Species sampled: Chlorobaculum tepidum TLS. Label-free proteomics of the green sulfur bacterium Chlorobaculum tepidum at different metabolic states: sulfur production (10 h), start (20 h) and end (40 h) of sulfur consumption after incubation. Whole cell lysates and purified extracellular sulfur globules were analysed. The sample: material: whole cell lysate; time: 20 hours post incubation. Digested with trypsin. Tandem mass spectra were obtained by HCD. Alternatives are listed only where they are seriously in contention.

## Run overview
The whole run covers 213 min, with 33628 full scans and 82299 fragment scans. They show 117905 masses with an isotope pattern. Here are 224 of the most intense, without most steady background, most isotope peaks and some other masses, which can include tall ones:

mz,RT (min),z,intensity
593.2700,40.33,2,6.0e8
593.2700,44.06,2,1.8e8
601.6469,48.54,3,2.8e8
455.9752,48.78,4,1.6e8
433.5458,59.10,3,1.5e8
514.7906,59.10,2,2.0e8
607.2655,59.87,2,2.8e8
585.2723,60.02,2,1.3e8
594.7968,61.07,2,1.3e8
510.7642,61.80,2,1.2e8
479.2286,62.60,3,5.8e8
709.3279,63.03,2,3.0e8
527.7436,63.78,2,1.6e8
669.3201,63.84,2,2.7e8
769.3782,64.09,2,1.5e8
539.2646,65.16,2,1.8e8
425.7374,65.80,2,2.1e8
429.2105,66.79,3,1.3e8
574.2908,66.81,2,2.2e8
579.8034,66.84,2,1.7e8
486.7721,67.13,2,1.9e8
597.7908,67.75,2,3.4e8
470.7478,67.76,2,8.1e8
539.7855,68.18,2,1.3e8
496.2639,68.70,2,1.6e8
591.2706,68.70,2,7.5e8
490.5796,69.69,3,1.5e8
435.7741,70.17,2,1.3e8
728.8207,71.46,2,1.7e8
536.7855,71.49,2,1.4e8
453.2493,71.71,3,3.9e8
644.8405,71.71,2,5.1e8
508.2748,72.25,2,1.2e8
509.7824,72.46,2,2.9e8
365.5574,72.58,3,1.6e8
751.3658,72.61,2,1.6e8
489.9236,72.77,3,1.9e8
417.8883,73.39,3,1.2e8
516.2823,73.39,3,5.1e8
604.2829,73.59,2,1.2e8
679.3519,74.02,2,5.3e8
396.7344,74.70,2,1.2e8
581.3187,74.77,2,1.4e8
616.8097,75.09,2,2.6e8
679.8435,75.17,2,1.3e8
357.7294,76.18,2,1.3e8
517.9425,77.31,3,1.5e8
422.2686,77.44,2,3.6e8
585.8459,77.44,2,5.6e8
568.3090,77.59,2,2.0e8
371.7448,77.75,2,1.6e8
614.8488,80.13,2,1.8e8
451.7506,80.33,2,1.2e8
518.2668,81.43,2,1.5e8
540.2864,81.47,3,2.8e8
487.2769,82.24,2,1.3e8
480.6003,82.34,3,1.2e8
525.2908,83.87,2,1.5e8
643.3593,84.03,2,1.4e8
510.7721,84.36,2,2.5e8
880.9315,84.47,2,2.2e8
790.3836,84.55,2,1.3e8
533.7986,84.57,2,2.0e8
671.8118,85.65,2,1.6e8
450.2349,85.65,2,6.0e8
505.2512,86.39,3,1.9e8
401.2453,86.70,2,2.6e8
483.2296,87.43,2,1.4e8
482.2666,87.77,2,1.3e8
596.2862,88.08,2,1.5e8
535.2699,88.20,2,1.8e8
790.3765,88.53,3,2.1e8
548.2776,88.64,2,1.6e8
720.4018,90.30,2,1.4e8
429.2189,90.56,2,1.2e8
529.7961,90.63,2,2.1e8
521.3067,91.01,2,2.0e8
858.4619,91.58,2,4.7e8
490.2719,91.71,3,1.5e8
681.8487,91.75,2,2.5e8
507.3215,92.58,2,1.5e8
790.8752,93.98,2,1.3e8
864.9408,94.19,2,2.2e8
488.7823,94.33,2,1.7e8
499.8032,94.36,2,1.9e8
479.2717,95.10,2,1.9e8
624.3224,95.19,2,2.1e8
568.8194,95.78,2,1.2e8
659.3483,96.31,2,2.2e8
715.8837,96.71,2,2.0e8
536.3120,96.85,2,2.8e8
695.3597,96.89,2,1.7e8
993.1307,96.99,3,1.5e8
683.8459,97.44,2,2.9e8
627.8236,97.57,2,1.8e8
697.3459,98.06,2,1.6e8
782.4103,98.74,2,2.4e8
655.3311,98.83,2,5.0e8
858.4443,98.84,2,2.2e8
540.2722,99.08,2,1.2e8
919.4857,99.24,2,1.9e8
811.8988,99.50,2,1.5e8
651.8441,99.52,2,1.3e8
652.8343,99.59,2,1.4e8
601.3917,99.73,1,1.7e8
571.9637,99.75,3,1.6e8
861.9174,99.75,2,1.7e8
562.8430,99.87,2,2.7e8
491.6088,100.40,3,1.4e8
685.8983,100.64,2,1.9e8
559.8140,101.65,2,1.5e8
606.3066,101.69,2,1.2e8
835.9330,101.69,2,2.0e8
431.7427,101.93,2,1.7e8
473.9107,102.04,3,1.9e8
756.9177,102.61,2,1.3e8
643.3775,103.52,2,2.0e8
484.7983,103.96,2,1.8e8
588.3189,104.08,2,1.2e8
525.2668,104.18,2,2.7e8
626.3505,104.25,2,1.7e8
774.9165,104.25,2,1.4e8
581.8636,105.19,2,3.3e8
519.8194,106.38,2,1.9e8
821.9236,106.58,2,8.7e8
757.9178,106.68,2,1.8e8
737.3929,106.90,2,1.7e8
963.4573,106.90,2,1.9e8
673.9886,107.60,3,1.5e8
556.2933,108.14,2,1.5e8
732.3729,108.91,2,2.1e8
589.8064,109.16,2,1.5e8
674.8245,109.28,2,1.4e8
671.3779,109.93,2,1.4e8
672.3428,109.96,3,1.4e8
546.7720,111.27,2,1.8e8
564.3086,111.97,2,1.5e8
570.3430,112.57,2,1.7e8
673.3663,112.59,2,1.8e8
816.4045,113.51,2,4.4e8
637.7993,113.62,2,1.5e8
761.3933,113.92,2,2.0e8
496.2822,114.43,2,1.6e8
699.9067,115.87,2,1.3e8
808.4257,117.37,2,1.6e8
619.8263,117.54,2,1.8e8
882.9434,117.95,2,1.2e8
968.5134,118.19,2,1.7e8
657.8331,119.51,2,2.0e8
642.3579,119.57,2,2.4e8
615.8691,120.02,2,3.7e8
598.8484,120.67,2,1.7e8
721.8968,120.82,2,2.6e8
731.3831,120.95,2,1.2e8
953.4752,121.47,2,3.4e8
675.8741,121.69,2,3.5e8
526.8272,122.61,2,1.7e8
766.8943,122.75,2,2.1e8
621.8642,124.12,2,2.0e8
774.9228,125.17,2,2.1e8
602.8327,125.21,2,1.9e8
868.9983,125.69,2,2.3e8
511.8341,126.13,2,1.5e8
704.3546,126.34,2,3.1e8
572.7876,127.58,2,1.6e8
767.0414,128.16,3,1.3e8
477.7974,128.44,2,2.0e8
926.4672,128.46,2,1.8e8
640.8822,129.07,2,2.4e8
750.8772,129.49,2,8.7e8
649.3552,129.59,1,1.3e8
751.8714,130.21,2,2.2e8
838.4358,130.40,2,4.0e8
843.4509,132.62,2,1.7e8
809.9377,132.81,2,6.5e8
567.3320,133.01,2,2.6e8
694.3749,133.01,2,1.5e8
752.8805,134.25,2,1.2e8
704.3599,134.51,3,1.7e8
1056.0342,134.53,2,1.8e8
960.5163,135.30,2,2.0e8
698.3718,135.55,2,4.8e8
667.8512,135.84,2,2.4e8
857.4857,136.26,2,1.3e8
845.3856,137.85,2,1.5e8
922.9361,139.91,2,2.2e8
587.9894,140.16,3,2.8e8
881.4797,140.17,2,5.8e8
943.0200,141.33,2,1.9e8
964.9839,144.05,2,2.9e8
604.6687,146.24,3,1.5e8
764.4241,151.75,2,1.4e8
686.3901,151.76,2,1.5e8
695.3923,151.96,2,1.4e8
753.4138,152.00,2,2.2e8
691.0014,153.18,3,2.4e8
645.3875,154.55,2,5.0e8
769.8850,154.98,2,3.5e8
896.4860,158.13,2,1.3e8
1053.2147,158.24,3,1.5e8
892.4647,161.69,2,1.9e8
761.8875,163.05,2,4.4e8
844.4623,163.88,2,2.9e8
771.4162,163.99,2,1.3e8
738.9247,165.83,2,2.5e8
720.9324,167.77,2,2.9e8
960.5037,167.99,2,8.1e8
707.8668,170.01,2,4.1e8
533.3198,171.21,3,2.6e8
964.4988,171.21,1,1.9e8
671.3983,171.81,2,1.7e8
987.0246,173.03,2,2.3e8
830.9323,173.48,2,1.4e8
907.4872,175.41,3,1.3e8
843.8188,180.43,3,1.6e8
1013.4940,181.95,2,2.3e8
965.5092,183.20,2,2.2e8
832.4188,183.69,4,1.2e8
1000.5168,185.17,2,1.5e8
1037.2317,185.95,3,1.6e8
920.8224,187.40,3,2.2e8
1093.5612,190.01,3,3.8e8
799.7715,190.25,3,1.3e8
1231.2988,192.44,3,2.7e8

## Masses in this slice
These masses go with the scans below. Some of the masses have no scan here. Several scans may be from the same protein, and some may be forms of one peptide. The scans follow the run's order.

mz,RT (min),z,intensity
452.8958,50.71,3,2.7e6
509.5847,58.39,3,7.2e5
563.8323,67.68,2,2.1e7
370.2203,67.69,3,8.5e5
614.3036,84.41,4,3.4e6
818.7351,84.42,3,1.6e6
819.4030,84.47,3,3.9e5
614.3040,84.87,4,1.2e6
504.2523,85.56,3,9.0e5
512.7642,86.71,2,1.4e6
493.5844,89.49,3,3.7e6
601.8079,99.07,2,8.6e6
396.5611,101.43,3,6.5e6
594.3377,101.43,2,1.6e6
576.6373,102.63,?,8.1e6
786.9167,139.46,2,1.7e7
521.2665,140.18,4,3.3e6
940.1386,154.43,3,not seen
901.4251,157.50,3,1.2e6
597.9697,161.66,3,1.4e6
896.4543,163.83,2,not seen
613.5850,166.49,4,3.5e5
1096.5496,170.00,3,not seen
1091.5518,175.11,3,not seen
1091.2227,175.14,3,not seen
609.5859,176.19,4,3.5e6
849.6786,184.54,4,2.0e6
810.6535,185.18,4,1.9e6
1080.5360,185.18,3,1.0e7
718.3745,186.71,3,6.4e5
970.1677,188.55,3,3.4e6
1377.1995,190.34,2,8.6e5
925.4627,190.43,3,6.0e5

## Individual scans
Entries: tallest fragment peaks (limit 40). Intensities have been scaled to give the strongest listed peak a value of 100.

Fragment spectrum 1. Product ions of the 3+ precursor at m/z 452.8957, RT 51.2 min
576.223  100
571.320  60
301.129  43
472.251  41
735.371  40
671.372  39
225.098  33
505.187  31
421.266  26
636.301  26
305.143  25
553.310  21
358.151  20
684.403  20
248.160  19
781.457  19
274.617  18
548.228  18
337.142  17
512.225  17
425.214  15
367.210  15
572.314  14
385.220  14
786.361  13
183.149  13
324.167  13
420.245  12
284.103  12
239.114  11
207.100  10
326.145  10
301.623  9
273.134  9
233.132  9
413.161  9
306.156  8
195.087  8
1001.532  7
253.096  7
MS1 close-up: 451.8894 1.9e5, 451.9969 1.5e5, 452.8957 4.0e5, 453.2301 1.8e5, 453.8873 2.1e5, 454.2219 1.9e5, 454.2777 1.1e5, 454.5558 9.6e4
Fragment matches: [(248.160, "y2"), (385.220, "y3"), (472.251, "y4"), (571.320, "y5"), (684.403, "y6"), (781.457, "y7"), (301.129, "b2"), (358.151, "b3"), (505.187, "b4"), (253.096, "b4(2+)"), (576.223, "b5"), (337.142, "b6(2+)"), (786.361, "b7"), (367.210, "y3-H2O"), (553.310, "y5-H2O"), (512.225, "b5-CH4SO"), (273.134, "a2"), (548.228, "a5"), (195.087, "int(HG)"), (225.098, "int(SH)"), (239.114, "int(HT)"), (306.156, "int(VSH-H2O)"), (324.167, "int(VSH)"), (326.145, "int(SHT)"), (413.161, "int(HGM(+15.99)A)"), (425.214, "int(VSHT)")]
Top hit: YHGM(+15.99)APLVSHTK
Certainty: 0.99

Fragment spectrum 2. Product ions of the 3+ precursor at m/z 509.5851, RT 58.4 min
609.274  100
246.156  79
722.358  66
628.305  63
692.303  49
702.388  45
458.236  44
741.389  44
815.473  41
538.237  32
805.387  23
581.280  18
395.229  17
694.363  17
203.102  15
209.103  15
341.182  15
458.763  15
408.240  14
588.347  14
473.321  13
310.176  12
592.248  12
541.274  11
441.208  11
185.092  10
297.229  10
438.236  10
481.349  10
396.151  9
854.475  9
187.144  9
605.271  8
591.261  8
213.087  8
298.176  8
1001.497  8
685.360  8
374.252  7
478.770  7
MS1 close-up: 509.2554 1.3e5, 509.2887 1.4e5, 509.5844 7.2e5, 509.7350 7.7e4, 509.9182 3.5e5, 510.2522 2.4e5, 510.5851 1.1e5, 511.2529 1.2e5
Fragment matches: [(246.156, "y2"), (458.236, "y4"), (605.271, "y5"), (692.303, "y6"), (805.387, "y7"), (209.103, "b2"), (538.237, "b6"), (609.274, "b7"), (722.358, "b8"), (441.208, "y4-NH3"), (541.274, "y5-CH4SO"), (628.305, "y6-CH4SO"), (741.389, "y7-CH4SO"), (854.475, "y8-CH4SO"), (591.261, "b7-H2O"), (592.248, "b7-NH3"), (581.280, "a7"), (694.363, "a8"), (185.092, "int(PD-CO)"), (213.087, "int(PD)")]
Top hit: HAANSGAIISM(+15.99)PDAR
Certainty: 0.99

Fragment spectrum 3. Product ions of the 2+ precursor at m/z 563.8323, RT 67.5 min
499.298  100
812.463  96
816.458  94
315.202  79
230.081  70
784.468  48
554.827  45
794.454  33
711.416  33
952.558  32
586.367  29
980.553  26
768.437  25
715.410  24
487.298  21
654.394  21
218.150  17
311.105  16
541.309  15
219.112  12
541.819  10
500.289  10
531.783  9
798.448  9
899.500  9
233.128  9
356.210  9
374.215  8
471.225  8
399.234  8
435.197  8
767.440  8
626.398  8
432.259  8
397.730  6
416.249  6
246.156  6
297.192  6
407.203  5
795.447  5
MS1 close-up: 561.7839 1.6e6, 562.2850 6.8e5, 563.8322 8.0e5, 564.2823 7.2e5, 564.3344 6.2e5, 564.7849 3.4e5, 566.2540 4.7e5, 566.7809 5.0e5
Fragment matches: [(218.150, "y2"), (315.202, "y3"), (416.249, "y4"), (399.234, "b3"), (541.309, "b5"), (654.394, "b6"), (711.416, "b7"), (356.210, "b7(2+)"), (812.463, "b8"), (980.553, "b10"), (297.192, "y3-H2O"), (794.454, "b8-H2O"), (397.730, "b8-H2O(2+)"), (626.398, "a6"), (784.468, "a8"), (952.558, "a10"), (554.827, "precursor-H2O(2+)")]
Top hit: RLEAALGTPAK
Certainty: 0.99
Looks chimeric with: YM(+15.99)TEVLQAR, 2+, precursor 563.78. Ions: y2 246.156, b2 311.105, y3 374.215, y4 487.298, y5 586.367, y6 715.410, y7 816.458

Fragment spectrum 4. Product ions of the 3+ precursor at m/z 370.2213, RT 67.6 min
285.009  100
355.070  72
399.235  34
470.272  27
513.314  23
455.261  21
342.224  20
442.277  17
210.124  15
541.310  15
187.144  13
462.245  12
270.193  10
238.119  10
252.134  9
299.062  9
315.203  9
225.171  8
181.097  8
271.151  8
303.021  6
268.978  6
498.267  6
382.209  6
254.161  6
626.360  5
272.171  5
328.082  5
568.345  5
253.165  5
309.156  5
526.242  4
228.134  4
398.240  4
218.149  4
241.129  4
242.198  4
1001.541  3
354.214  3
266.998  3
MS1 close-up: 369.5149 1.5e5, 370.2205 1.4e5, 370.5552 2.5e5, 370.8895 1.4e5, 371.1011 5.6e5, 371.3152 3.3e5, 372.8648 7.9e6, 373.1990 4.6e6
Against scan 3, this peptide measures about 18.01 Da lighter. Shared peaks include scan 3's b3, b5, y2 and y3. Moved by the same mass: scan 3's y4 to 398.240.
Fragment matches: [(218.149, "y2"), (315.203, "y3"), (398.240, "y4"), (455.261, "y5"), (228.134, "y5(2+)"), (568.345, "y6"), (270.193, "b2"), (399.235, "b3"), (470.272, "b4"), (541.310, "b5"), (253.165, "b2-NH3"), (382.209, "b3-NH3"), (242.198, "a2"), (442.277, "a4"), (513.314, "a5"), (238.119, "int(GT(-18.01)P)"), (252.134, "int(T(-18.01)PA)"), (309.156, "int(GT(-18.01)PA)")]
Top hit: RLEAALGT(-18.01)PAK
Certainty: 0.90

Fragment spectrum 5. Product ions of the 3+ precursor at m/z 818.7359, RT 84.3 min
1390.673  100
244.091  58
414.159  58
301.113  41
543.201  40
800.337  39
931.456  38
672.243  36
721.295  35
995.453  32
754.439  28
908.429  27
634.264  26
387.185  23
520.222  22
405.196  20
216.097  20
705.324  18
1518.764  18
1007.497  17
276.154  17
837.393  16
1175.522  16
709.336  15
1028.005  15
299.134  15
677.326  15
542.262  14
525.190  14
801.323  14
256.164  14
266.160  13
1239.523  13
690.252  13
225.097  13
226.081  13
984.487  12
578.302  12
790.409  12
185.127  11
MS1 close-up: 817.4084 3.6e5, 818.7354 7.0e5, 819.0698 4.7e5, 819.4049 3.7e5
Fragment matches: [(709.336, "y5"), (837.393, "y6"), (908.429, "y7"), (1007.497, "y8"), (1390.673, "y12"), (1518.764, "y13"), (984.487, "y18(2+)"), (1028.005, "y19(2+)"), (244.091, "b2"), (301.113, "b3"), (226.081, "b2-H2O"), (216.097, "a2"), (578.302, "int(PAGSHK)")]
Top hit: NEGVSPAGSHKPNTAVAQAWYNR
Certainty: 0.90

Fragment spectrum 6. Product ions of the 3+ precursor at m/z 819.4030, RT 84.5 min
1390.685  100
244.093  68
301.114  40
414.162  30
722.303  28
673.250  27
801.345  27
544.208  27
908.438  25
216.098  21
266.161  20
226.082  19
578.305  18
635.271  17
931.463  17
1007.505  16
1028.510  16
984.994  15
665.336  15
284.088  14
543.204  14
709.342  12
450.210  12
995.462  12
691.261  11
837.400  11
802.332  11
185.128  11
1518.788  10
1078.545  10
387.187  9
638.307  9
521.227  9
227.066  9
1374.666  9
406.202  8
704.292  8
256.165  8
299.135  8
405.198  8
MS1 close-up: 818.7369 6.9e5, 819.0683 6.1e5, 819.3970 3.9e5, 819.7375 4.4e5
Fragment matches: [(638.307, "y4"), (709.342, "y5"), (837.400, "y6"), (908.438, "y7"), (1007.505, "y8"), (1078.545, "y9"), (1390.685, "y12"), (1518.788, "y13"), (244.093, "b2"), (301.114, "b3"), (226.082, "b2-H2O"), (227.066, "b2-NH3"), (284.088, "b3-NH3"), (216.098, "a2"), (266.161, "int(HK)"), (450.210, "int(PAGSH)"), (578.305, "int(PAGSHK)")]
Top hit: NEGVSPAGSHKPNTAVAQAWYNR selected as M+2
Certainty: 0.90

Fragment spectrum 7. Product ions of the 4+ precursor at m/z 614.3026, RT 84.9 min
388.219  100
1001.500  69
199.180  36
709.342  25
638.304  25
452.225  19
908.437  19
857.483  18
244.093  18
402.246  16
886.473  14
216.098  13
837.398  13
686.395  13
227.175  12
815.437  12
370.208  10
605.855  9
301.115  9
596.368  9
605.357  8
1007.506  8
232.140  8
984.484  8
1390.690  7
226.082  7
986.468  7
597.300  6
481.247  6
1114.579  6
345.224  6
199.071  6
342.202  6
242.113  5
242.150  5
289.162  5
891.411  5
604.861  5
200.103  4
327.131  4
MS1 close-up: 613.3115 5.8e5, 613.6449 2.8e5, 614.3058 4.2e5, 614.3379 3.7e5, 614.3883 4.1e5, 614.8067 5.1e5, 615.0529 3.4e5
The same neutral mass as scan 5, in a different charge state. The peaks in common include scan 5's b2, b3, y5, y6, y7, y8 and y12.
Fragment matches: [(289.162, "y2"), (452.225, "y3"), (638.304, "y4"), (709.342, "y5"), (837.398, "y6"), (908.437, "y7"), (1007.506, "y8"), (1390.690, "y12"), (244.093, "b2"), (301.115, "b3"), (891.411, "y7-NH3"), (226.082, "b2-H2O"), (216.098, "a2"), (242.150, "int(AVA)"), (370.208, "int(AVAQ)")]
Top hit: NEGVSPAGSHKPNTAVAQAWYNR
Certainty: 0.99

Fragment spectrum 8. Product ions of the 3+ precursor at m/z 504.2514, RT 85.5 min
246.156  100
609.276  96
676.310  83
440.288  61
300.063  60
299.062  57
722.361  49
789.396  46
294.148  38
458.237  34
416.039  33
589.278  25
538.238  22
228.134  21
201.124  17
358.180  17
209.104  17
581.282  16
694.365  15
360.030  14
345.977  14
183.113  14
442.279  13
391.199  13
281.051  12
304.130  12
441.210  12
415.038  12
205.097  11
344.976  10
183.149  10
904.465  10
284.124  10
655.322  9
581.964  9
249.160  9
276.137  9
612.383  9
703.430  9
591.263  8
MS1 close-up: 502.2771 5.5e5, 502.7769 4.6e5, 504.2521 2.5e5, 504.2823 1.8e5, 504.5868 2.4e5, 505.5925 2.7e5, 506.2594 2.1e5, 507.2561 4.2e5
Relative to scan 2, the neutral mass is about 16.00 Da lighter. Shared peaks include scan 2's b2, b6, b7, b8, y2 and y4. Shifted by that mass: scan 2's y5 to 589.278, y6 to 676.310, y7 to 789.396.
Fragment matches: [(246.156, "y2"), (458.237, "y4"), (589.278, "y5"), (676.310, "y6"), (789.396, "y7"), (209.104, "b2"), (538.238, "b6"), (609.276, "b7"), (722.361, "b8"), (441.210, "y4-NH3"), (591.263, "b7-H2O"), (904.465, "b10-H2O"), (581.282, "a7"), (694.365, "a8"), (183.113, "int(IS-H2O)"), (201.124, "int(IS)"), (284.124, "int(PDA)")]
Top hit: HAANSGAIISMPDAR
Certainty: 0.99

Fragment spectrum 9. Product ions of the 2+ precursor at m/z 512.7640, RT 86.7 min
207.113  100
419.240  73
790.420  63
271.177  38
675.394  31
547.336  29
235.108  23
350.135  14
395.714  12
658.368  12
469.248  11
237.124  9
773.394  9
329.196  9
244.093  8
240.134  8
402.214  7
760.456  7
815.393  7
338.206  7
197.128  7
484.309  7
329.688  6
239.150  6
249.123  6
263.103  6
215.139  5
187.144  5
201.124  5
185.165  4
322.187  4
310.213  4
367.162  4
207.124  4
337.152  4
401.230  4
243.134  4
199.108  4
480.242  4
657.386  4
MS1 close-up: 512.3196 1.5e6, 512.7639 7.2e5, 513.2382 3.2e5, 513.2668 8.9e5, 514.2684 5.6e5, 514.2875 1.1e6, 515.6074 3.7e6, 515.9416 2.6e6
Fragment matches: [(322.187, "y2"), (419.240, "y3"), (547.336, "y4"), (675.394, "y5"), (790.420, "y6"), (395.714, "y6(2+)"), (469.248, "y7(2+)"), (235.108, "b2"), (350.135, "b3"), (401.230, "y3-H2O"), (402.214, "y3-NH3"), (658.368, "y5-NH3"), (329.688, "y5-NH3(2+)"), (773.394, "y6-NH3"), (207.113, "a2"), (244.093, "int(DQ)"), (263.103, "int(FD)")]
Top hit: SFDQKPFR
Certainty: 0.99

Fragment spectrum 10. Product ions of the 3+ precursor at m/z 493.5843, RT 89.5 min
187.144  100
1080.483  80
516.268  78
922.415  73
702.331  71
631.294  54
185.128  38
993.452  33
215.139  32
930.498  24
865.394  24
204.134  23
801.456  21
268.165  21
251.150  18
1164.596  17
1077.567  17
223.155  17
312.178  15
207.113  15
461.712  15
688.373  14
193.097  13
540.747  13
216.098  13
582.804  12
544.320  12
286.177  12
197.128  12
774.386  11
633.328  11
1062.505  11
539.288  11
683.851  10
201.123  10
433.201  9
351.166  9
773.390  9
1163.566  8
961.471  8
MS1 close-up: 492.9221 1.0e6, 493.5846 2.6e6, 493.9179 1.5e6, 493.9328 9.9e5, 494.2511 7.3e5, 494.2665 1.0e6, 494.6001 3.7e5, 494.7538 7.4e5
Fragment matches: [(312.178, "y2"), (516.268, "y4"), (631.294, "y5"), (702.331, "y6"), (865.394, "y7"), (433.201, "y7(2+)"), (922.415, "y8"), (461.712, "y8(2+)"), (993.452, "y9"), (1080.483, "y10"), (540.747, "y10(2+)"), (185.128, "b2"), (286.177, "b3"), (268.165, "b3-H2O"), (201.123, "int(IS)"), (216.098, "int(SAG)")]
Top hit: IATISAGYADGFHR
Certainty: 0.99
Looks chimeric with: ITTSFELNRVDGK, 3+, precursor 493.93. Ions: y2 204.134, b2 215.139, y6 688.373, y7 801.456, y8 930.498, y9 1077.567, y10 1164.596

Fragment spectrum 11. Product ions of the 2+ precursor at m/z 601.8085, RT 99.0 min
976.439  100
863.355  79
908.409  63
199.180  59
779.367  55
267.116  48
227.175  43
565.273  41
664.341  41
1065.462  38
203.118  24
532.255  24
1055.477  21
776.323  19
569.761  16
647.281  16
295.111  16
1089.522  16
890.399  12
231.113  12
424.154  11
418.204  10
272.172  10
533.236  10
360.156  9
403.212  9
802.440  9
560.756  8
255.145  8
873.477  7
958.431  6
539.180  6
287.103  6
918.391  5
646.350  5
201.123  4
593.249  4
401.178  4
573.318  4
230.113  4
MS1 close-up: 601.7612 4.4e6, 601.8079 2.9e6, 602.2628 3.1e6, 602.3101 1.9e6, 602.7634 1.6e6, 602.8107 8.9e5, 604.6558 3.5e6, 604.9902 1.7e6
Fragment matches: [(272.172, "y2"), (403.212, "y3"), (532.255, "y4"), (647.281, "y5"), (776.323, "y6"), (863.355, "y7"), (976.439, "y8"), (1089.522, "y9"), (227.175, "b2"), (255.145, "y2-NH3"), (958.431, "y8-H2O"), (199.180, "a2"), (201.123, "int(LS)")]
Top hit: ILLSEDEMPR
Certainty: 0.99
Looks chimeric with: M(+15.99)FEDVFNER, 2+, precursor 601.76. Ions: b2 295.111, y3 418.204, b3 424.154, b4 539.180, y4 565.273, y5 664.341, y6 779.367, y7 908.409, y8 1055.477

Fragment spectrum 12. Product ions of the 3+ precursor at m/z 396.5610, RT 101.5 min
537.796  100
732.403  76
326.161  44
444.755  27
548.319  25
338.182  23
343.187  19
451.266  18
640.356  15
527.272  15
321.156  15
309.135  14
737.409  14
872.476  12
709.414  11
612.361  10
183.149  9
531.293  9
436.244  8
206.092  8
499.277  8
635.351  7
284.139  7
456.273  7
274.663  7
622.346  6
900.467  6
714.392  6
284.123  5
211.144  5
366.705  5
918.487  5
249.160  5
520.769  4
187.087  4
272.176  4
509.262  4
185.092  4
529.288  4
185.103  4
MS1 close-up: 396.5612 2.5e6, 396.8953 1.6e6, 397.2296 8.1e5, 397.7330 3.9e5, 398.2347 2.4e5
Fragment matches: [(338.182, "y2"), (451.266, "y3"), (548.319, "y4"), (274.663, "y4(2+)"), (635.351, "y5"), (732.403, "y6"), (366.705, "y6(2+)"), (444.755, "y7(2+)"), (537.796, "y8(2+)"), (456.273, "b3"), (640.356, "b5"), (737.409, "b6"), (321.156, "y2-NH3"), (531.293, "y4-NH3"), (714.392, "y6-H2O"), (436.244, "y7-NH3(2+)"), (529.288, "y8-NH3(2+)"), (622.346, "b5-H2O"), (272.176, "a2"), (612.361, "a5"), (709.414, "a6"), (183.149, "int(PL-CO)"), (185.092, "int(PS)"), (211.144, "int(PL)"), (343.187, "int(WR)"), (527.272, "int(WRPS)")]
Top hit: LWRPSPLYR
Certainty: 0.99

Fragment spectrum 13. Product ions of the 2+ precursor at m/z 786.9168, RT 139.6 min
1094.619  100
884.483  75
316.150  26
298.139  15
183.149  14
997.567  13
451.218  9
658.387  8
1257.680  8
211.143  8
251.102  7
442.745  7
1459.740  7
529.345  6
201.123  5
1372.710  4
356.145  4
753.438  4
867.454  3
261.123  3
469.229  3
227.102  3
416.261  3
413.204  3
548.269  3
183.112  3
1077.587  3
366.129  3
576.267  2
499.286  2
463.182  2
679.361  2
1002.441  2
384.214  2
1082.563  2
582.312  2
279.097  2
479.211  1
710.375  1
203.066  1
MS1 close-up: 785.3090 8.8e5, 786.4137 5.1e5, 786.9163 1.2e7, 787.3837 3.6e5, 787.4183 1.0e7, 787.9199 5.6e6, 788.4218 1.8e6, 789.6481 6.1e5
Fragment matches: [(416.261, "y3"), (529.345, "y4"), (658.387, "y5"), (884.483, "y7"), (442.745, "y7(2+)"), (997.567, "y8"), (499.286, "y8(2+)"), (1094.619, "y9"), (1257.680, "y10"), (1372.710, "y11"), (1459.740, "y12"), (201.123, "b2"), (316.150, "b3"), (479.211, "b4"), (576.267, "b5"), (867.454, "y7-NH3"), (1077.587, "y9-NH3"), (183.112, "b2-H2O"), (298.139, "b3-H2O"), (451.218, "a4"), (548.269, "a5"), (183.149, "int(PL-CO)"), (203.066, "int(SD)"), (211.143, "int(PL)"), (227.102, "int(PE)"), (251.102, "int(DY-CO)"), (261.123, "int(YP)"), (279.097, "int(DY)"), (356.145, "int(PEE)"), (366.129, "int(SDY)"), (463.182, "int(SDYP)"), (469.229, "int(LPEE)"), (582.312, "int(PEELL)"), (679.361, "int(PLPEEL)"), (710.375, "int(PEELLQ)")]
Top hit: ISDYPLPEELLQR
Certainty: 0.99

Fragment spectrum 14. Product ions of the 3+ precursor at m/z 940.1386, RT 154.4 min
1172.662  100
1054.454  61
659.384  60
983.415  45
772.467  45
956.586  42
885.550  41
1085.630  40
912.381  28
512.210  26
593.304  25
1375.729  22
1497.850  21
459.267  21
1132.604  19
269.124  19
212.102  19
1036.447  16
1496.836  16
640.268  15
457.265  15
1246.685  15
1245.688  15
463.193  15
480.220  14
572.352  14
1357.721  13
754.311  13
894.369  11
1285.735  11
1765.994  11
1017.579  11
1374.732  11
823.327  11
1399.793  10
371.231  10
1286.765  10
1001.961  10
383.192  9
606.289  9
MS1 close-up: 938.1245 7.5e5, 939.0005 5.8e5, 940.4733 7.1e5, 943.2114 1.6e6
Fragment matches: [(459.267, "y4"), (572.352, "y5"), (659.384, "y6"), (772.467, "y7"), (885.550, "y8"), (956.586, "y9"), (1085.630, "y10"), (1172.662, "y11"), (1285.735, "y12"), (1399.793, "y13"), (1496.836, "y14"), (512.210, "b5"), (640.268, "b6"), (754.311, "b7"), (912.381, "b9"), (983.415, "b10"), (1054.454, "b11"), (823.327, "b8-H2O"), (894.369, "b9-H2O"), (1036.447, "b11-H2O"), (212.102, "int(PN)"), (269.124, "int(PNG)"), (371.231, "int(ISLG)"), (480.220, "int(PNGPN)"), (593.304, "int(PNGPNL)"), (1497.850, "y14 iso1")]
Top hit: SASHEQNSAAAPNGPNLSEALISLGNLR
Certainty: 0.99

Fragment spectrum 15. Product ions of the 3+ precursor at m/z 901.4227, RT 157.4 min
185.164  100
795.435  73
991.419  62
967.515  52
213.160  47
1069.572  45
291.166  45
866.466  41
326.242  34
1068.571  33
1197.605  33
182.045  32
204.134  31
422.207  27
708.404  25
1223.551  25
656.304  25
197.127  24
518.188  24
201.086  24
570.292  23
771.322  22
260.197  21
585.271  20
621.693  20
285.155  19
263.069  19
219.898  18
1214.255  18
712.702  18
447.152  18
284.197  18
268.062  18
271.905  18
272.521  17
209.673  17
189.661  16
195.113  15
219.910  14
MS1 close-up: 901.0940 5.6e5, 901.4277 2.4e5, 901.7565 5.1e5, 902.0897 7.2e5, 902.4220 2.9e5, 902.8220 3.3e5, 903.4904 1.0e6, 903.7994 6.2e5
Fragment matches: [(204.134, "y2"), (291.166, "y3"), (422.207, "y4"), (585.271, "y5"), (656.304, "y6"), (771.322, "y7"), (991.419, "y9"), (213.160, "b2"), (326.242, "b3"), (185.164, "a2")]
Top hit: VILMNWSGHGLM(+15.99)DLQGYDAYMSGK
Certainty: 0.50
Lower-ranked matches: VILM(+15.99)NWSGHGLMDLQGYDAYMSGK 0.40

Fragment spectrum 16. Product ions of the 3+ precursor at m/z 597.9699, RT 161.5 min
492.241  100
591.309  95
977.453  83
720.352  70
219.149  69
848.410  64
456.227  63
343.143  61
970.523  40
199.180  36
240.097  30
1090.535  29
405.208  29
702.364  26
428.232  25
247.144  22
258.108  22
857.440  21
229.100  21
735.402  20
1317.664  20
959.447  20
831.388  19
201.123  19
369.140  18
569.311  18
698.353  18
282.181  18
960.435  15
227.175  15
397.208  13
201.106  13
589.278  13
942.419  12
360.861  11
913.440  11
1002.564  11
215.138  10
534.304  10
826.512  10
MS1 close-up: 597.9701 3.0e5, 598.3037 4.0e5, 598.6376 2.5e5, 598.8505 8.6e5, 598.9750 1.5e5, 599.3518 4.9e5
Fragment matches: [(405.208, "y3"), (492.241, "y4"), (591.309, "y5"), (720.352, "y6"), (848.410, "y7"), (977.453, "y8"), (1090.535, "y9"), (1317.664, "y11"), (247.144, "b2"), (589.278, "b5"), (702.364, "b6"), (831.388, "y7-NH3"), (959.447, "y8-H2O"), (960.435, "y8-NH3"), (219.149, "a2"), (199.180, "int(LI-CO)"), (201.106, "int(PM-CO)"), (227.175, "int(LI)"), (229.100, "int(PM)"), (240.097, "int(EQ-H2O)"), (258.108, "int(EQ)"), (343.143, "int(PMN)"), (456.227, "int(PMNL)"), (569.311, "int(PMNLI)"), (698.353, "int(PMNLIE)")]
Top hit: VFPMNLIEQEVSTER
Certainty: 0.99

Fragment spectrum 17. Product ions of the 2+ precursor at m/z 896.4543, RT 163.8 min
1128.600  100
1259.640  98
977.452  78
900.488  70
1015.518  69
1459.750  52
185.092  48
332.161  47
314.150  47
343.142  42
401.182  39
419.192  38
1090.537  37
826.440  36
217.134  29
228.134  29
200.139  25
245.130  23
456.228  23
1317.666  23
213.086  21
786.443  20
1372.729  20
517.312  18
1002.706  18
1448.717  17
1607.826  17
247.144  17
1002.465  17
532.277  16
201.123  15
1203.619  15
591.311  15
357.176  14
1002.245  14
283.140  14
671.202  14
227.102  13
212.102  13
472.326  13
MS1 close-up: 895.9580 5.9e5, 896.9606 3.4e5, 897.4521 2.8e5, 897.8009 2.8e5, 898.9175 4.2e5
Same neutral mass as scan 16, in a different charge state, but 2 min later. Shared peaks include that scan's b2, y5, y8, y9 and y11.
Fragment matches: [(591.311, "y5"), (977.452, "y8"), (1090.537, "y9"), (1203.619, "y10"), (1317.666, "y11"), (1448.717, "y12"), (247.144, "b2")]
Top hit: VFPMNLIEQEVSTER
Certainty: 0.98
Looks chimeric with: SPFSLMLDNGQEILAR, 2+, precursor 895.96. Ions: b2 185.092, b3 332.161, b4 419.192, y4 472.326, b5 532.277, y7 786.443, y8 900.488, y9 1015.518, y10 1128.600, y11 1259.640, y12 1372.729, y13 1459.750

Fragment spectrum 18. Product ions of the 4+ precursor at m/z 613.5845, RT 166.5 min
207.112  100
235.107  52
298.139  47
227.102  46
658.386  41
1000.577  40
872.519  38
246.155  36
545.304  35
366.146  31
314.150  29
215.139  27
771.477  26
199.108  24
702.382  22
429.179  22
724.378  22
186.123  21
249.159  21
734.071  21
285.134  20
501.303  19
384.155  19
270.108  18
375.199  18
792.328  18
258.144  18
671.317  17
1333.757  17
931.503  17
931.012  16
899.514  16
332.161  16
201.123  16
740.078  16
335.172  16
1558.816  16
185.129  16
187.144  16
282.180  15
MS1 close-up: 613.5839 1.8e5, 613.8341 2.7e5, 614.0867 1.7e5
Fragment matches: [(246.155, "y2"), (375.199, "y3"), (545.304, "y5"), (658.386, "y6"), (771.477, "y7"), (872.519, "y8"), (1000.577, "y9"), (931.012, "y16(2+)"), (235.107, "b2"), (1333.757, "y12-CH4SO"), (207.112, "a2"), (258.144, "int(LGS)")]
Top hit: YALGSVLNHVM(+15.99)LHQTIIGLEAR
Certainty: 0.90

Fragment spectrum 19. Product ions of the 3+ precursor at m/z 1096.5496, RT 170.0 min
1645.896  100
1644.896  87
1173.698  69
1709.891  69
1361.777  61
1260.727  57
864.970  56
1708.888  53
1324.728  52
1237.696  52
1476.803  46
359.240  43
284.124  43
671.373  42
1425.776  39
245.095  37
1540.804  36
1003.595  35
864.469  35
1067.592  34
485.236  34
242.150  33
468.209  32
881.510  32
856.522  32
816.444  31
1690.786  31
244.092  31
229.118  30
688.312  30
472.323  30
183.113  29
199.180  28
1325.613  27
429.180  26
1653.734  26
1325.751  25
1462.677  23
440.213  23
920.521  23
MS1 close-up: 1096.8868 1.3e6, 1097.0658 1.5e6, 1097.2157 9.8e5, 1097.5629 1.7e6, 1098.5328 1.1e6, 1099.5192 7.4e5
Fragment matches: [(671.373, "y7"), (881.510, "y9"), (864.469, "y18(2+)"), (1709.891, "y18-H2O"), (688.312, "b5-NH3"), (864.970, "y18(2+) iso1")]
Top hit: QWYNIQADLPSPM(+15.99)PPPVGLDGNPIGPDALAK
Certainty: 0.60

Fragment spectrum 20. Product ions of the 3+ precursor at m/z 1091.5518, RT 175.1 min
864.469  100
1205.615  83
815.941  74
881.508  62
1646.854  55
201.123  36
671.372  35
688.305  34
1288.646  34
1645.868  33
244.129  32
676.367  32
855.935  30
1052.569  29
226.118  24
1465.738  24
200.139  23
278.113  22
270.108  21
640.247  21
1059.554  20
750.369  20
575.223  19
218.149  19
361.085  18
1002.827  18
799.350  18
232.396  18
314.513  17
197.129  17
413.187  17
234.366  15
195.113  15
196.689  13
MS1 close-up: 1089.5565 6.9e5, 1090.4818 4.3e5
Fragment matches: [(218.149, "y2"), (671.372, "y7"), (881.508, "y9"), (1052.569, "y11"), (815.941, "y17(2+)"), (864.469, "y18(2+)"), (200.139, "y2-H2O"), (201.123, "y2-NH3"), (575.223, "b4-NH3"), (688.305, "b5-NH3"), (270.108, "int(GPD)"), (413.187, "int(PSPM)")]
Top hit: QWYNIQADLPSPMPPPVGLDGNPIGPDALAK selected as M+1
Certainty: 0.45
Lower-ranked matches: QWYN(+0.98)IQADLPSPMPPPVGLDGNPIGPDALAK 0.10

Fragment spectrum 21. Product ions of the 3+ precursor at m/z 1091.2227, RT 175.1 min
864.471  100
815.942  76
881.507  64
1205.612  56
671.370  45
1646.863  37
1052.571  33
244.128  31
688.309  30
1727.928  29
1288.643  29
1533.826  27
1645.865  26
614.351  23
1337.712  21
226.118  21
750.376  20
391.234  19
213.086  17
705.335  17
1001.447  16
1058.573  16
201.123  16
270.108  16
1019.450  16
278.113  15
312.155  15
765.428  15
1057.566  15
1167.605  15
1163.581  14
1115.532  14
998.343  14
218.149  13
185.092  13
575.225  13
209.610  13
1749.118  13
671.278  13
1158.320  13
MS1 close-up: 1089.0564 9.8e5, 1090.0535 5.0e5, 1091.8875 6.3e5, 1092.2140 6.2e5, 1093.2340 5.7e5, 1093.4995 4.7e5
Fragment matches: [(218.149, "y2"), (614.351, "y6"), (671.370, "y7"), (881.507, "y9"), (1052.571, "y11"), (1167.605, "y12"), (1337.712, "y14"), (1533.826, "y16"), (815.942, "y17(2+)"), (1727.928, "y18"), (864.471, "y18(2+)"), (705.335, "b5"), (1019.450, "b8"), (201.123, "y2-NH3"), (575.225, "b4-NH3"), (688.309, "b5-NH3"), (1001.447, "b8-H2O"), (185.092, "int(PS)"), (213.086, "int(PD)"), (270.108, "int(GPD)"), (278.113, "int(YN)"), (391.234, "int(PPPV)")]
Top hit: QWYNIQADLPSPMPPPVGLDGNPIGPDALAK
Certainty: 0.90

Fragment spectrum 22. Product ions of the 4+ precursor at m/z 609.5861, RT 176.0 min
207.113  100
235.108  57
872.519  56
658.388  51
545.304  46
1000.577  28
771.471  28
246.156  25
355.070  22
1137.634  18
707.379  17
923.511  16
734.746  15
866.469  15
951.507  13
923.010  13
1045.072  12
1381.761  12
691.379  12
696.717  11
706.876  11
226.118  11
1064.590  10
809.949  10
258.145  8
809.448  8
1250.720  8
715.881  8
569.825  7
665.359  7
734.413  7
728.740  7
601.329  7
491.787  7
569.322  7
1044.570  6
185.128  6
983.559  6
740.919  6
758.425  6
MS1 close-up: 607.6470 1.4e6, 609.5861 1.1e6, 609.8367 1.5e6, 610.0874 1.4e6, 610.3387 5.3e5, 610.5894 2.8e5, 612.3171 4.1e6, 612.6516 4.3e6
Compared with scan 18, the neutral mass is about 15.99 Da lighter. Recurring here: scan 18's b2, y2, y5, y6, y7, y8 and y9. Moved by the same mass, divided by the ion's charge: scan 18's y16(2+) to 923.010.
Fragment matches: [(246.156, "y2"), (545.304, "y5"), (658.388, "y6"), (771.471, "y7"), (872.519, "y8"), (1000.577, "y9"), (1137.634, "y10"), (569.322, "y10(2+)"), (1250.720, "y11"), (1381.761, "y12"), (691.379, "y12(2+)"), (740.919, "y13(2+)"), (809.448, "y14(2+)"), (866.469, "y15(2+)"), (923.010, "y16(2+)"), (1044.570, "y19(2+)"), (696.717, "y19(3+)"), (734.413, "y20(3+)"), (235.108, "b2"), (983.559, "y9-NH3"), (491.787, "y9-H2O(2+)"), (207.113, "a2"), (185.128, "int(AL)"), (258.145, "int(LGS)"), (569.825, "y10(2+) iso1"), (734.746, "y20(3+) iso1"), (809.949, "y14(2+) iso1"), (923.511, "y16(2+) iso1"), (1045.072, "y19(2+) iso1")]
Top hit: YALGSVLNHVMLHQTIIGLEAR
Certainty: 0.99

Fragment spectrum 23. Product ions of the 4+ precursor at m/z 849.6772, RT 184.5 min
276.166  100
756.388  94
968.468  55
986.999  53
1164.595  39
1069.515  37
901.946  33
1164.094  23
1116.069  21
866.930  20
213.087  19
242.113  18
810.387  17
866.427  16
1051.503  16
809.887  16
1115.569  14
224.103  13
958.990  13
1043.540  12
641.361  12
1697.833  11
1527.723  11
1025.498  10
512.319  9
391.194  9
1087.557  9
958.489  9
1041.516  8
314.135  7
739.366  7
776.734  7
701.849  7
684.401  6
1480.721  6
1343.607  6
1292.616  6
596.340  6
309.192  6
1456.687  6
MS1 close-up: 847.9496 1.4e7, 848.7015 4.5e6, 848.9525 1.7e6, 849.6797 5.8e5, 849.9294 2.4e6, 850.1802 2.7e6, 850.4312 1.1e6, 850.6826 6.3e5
Fragment matches: [(276.166, "y2"), (391.194, "y3"), (701.849, "y12(2+)"), (809.887, "y14(2+)"), (866.427, "y15(2+)"), (901.946, "y16(2+)"), (958.489, "y17(2+)"), (986.999, "y18(2+)"), (1043.540, "y19(2+)"), (1115.569, "y21(2+)"), (1164.094, "y22(2+)"), (512.319, "b4"), (641.361, "b5"), (756.388, "b6"), (968.468, "b8"), (1069.515, "b9"), (1480.721, "b14"), (739.366, "b6-NH3"), (1051.503, "b9-H2O"), (1292.616, "b12-H2O"), (1041.516, "a9"), (213.087, "int(DP)"), (224.103, "int(PGS-H2O)"), (242.113, "int(PGS)"), (314.135, "int(PDT)"), (810.387, "y14(2+) iso1"), (866.930, "y15(2+) iso1"), (958.990, "y17(2+) iso1"), (1116.069, "y21(2+) iso1"), (1164.595, "y22(2+) iso1")]
Top hit: RILEEDPDTPGSLGIAISEAIEQAVERDDTR
Certainty: 0.99

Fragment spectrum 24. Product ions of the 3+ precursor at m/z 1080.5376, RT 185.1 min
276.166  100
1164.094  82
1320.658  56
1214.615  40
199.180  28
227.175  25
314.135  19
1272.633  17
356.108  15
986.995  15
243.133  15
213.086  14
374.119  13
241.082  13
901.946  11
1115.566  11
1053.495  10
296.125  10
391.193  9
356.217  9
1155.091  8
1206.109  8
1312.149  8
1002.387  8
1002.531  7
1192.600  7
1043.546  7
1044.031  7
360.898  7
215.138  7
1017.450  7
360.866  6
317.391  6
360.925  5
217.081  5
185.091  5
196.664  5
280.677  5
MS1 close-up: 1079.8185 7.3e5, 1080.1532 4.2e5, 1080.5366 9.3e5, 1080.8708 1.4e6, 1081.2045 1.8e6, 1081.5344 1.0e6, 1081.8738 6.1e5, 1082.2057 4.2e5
Compared with scan 23, this peptide measures about 156.09 Da lighter. The peaks in common include scan 23's y2, y3, y16(2+), y18(2+), y19(2+), y21(2+) and y22(2+).
Fragment matches: [(276.166, "y2"), (391.193, "y3"), (901.946, "y16(2+)"), (986.995, "y18(2+)"), (1043.546, "y19(2+)"), (1115.566, "y21(2+)"), (1164.094, "y22(2+)"), (1214.615, "y23(2+)"), (1320.658, "y25(2+)"), (227.175, "b2"), (356.217, "b3"), (1155.091, "y22-H2O(2+)"), (1206.109, "y23-NH3(2+)"), (1312.149, "y25-NH3(2+)"), (199.180, "a2"), (185.091, "int(DP-CO)"), (213.086, "int(DP)"), (215.138, "int(LE-CO)"), (217.081, "int(DT)"), (243.133, "int(LE)"), (296.125, "int(PDT-H2O)"), (314.135, "int(PDT)"), (356.108, "int(EED-H2O)"), (374.119, "int(EED)")]
Top hit: ILEEDPDTPGSLGIAISEAIEQAVERDDTR
Certainty: 0.90

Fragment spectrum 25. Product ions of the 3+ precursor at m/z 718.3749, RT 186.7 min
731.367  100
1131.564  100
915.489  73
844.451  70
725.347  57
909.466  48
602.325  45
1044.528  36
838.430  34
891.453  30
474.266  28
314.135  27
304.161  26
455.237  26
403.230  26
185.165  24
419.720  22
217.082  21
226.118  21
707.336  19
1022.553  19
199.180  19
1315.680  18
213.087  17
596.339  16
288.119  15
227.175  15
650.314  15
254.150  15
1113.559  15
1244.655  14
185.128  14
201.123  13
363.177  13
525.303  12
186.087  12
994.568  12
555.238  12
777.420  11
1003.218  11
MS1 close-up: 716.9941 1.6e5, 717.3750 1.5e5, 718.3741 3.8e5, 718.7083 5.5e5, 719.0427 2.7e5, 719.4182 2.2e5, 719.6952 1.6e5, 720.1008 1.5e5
Fragment matches: [(304.161, "y2"), (403.230, "y3"), (474.266, "y4"), (602.325, "y5"), (731.367, "y6"), (844.451, "y7"), (915.489, "y8"), (1044.528, "y9"), (1131.564, "y10"), (1244.655, "y11"), (1315.680, "y12"), (213.087, "b2"), (314.135, "b3"), (555.238, "b6"), (725.347, "b8"), (838.430, "b9"), (909.466, "b10"), (1022.553, "b11"), (1113.559, "y10-H2O"), (650.314, "b7-H2O"), (707.336, "b8-H2O"), (891.453, "b10-H2O"), (185.128, "int(IA)"), (201.123, "int(SL)"), (217.082, "int(DT)"), (288.119, "int(SEA)"), (525.303, "int(PGSLGI)")]
Top hit: PDTPGSLGIAISEAIEQAVER
Certainty: 0.99

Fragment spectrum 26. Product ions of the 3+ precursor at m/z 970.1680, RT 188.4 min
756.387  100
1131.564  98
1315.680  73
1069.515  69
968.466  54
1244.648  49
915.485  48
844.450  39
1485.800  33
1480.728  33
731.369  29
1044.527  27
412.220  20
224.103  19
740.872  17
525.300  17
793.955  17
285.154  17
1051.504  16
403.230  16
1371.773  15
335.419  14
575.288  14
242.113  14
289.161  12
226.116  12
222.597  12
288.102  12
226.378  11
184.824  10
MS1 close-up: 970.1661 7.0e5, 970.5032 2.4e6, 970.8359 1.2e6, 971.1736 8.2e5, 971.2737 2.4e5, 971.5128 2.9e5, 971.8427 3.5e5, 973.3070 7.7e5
Compared with scan 23, this peptide measures about 487.20 Da lighter. The peaks in common include scan 23's b6, b8, b9 and b14.
Fragment matches: [(403.230, "y3"), (731.369, "y6"), (844.450, "y7"), (915.485, "y8"), (1044.527, "y9"), (1131.564, "y10"), (1244.648, "y11"), (1315.680, "y12"), (1485.800, "y14"), (756.387, "b6"), (968.466, "b8"), (1069.515, "b9"), (1480.728, "b14"), (740.872, "b14(2+)"), (1051.504, "b9-H2O"), (224.103, "int(PGS-H2O)"), (242.113, "int(PGS)"), (412.220, "int(PGSLG)"), (525.300, "int(PGSLGI)")]
Top hit: RILEEDPDTPGSLGIAISEAIEQAVER
Certainty: 0.99

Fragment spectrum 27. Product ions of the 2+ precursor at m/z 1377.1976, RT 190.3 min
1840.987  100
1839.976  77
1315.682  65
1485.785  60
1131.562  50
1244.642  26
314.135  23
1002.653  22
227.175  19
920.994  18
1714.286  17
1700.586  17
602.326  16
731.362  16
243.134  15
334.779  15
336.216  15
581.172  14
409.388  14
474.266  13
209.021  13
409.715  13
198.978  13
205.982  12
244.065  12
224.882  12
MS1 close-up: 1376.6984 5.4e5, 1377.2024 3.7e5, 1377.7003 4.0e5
Fragment matches: [(474.266, "y4"), (602.326, "y5"), (731.362, "y6"), (1131.562, "y10"), (1244.642, "y11"), (1315.682, "y12"), (1485.785, "y14"), (1839.976, "y18"), (227.175, "b2"), (243.134, "int(LE)"), (314.135, "int(PDT)"), (1840.987, "y18 iso1")]
Top hit: ILEEDPDTPGSLGIAISEAIEQAVER selected as M+1
Certainty: 0.90

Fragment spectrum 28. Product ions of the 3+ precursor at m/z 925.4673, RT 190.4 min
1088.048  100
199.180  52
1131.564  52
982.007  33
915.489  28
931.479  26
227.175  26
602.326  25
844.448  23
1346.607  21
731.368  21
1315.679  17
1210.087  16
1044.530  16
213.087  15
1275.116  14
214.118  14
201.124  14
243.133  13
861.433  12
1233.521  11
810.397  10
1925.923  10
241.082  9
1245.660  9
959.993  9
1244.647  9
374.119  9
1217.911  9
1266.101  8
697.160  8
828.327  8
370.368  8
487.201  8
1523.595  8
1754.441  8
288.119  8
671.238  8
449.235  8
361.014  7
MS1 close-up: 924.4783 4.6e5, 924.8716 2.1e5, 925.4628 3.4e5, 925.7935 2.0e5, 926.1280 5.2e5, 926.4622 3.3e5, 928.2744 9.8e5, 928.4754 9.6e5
Fragment matches: -
Top hit: not identified

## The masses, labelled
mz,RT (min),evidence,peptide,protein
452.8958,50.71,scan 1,YHGM(+15.99)APLVSHTK,trpB-2
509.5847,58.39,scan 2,HAANSGAIISM(+15.99)PDAR,alr
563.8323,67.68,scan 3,RLEAALGTPAK,trpB-2
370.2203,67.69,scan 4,RLEAALGT(-18.01)PAK,trpB-2
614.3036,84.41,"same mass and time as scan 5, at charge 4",NEGVSPAGSHKPNTAVAQAWYNR,trpB-2
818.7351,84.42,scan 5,NEGVSPAGSHKPNTAVAQAWYNR,trpB-2
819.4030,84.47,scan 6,NEGVSPAGSHKPNTAVAQAWYNR selected as M+2,trpB-2
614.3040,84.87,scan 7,NEGVSPAGSHKPNTAVAQAWYNR,trpB-2
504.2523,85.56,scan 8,HAANSGAIISMPDAR,alr
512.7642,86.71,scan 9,SFDQKPFR,trpB-2
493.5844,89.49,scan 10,IATISAGYADGFHR,alr
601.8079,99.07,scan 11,ILLSEDEMPR,trpB-2
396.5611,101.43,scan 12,LWRPSPLYR,trpB-2
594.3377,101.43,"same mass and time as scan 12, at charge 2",LWRPSPLYR,trpB-2
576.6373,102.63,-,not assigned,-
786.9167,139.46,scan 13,ISDYPLPEELLQR,trpB-2
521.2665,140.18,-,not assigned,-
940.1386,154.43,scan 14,SASHEQNSAAAPNGPNLSEALISLGNLR,alr
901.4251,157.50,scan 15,VILMNWSGHGLM(+15.99)DLQGYDAYMSGK (site uncertain),trpB-2
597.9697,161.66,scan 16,VFPMNLIEQEVSTER,trpB-2
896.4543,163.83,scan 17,VFPMNLIEQEVSTER,trpB-2
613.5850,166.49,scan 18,YALGSVLNHVM(+15.99)LHQTIIGLEAR,trpB-2
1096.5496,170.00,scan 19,QWYNIQADLPSPM(+15.99)PPPVGLDGNPIGPDALAK (uncertain),"trpB-2, if the peptide is right"
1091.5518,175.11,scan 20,QWYNIQADLPSPMPPPVGLDGNPIGPDALAK selected as M+1 (only a guess),"trpB-2, if the peptide is right"
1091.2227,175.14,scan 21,QWYNIQADLPSPMPPPVGLDGNPIGPDALAK,trpB-2
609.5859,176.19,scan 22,YALGSVLNHVMLHQTIIGLEAR,trpB-2
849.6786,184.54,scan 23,RILEEDPDTPGSLGIAISEAIEQAVERDDTR,trpB-2
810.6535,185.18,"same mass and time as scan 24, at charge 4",ILEEDPDTPGSLGIAISEAIEQAVERDDTR,trpB-2
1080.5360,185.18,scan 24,ILEEDPDTPGSLGIAISEAIEQAVERDDTR,trpB-2
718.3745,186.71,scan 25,PDTPGSLGIAISEAIEQAVER,trpB-2
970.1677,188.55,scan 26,RILEEDPDTPGSLGIAISEAIEQAVER,trpB-2
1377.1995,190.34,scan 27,ILEEDPDTPGSLGIAISEAIEQAVER selected as M+1,trpB-2
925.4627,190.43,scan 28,not assigned,-

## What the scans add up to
- Scans 1, 3, 4, 5, 6, 7, 9, 11, 12, 13, 15, 16, 17, 18, 21, 22, 23, 24, 25, 26 and 27: 16 peptides of Tryptophan synthase beta chain (trpB-2, Q8KFX8). These scans cover residues 8-63, 77-85, 88-98, 103-125, 164-171, 195-247, 340-351 and 407-443 of its 458 residues. Scans 19 and 20 may belong here too.
- Scans 2, 8, 10 and 14: 3 peptides of Alanine racemase (alr, Q8KB67). These scans cover residues 2-29, 216-230 and 291-304 of its 383 residues.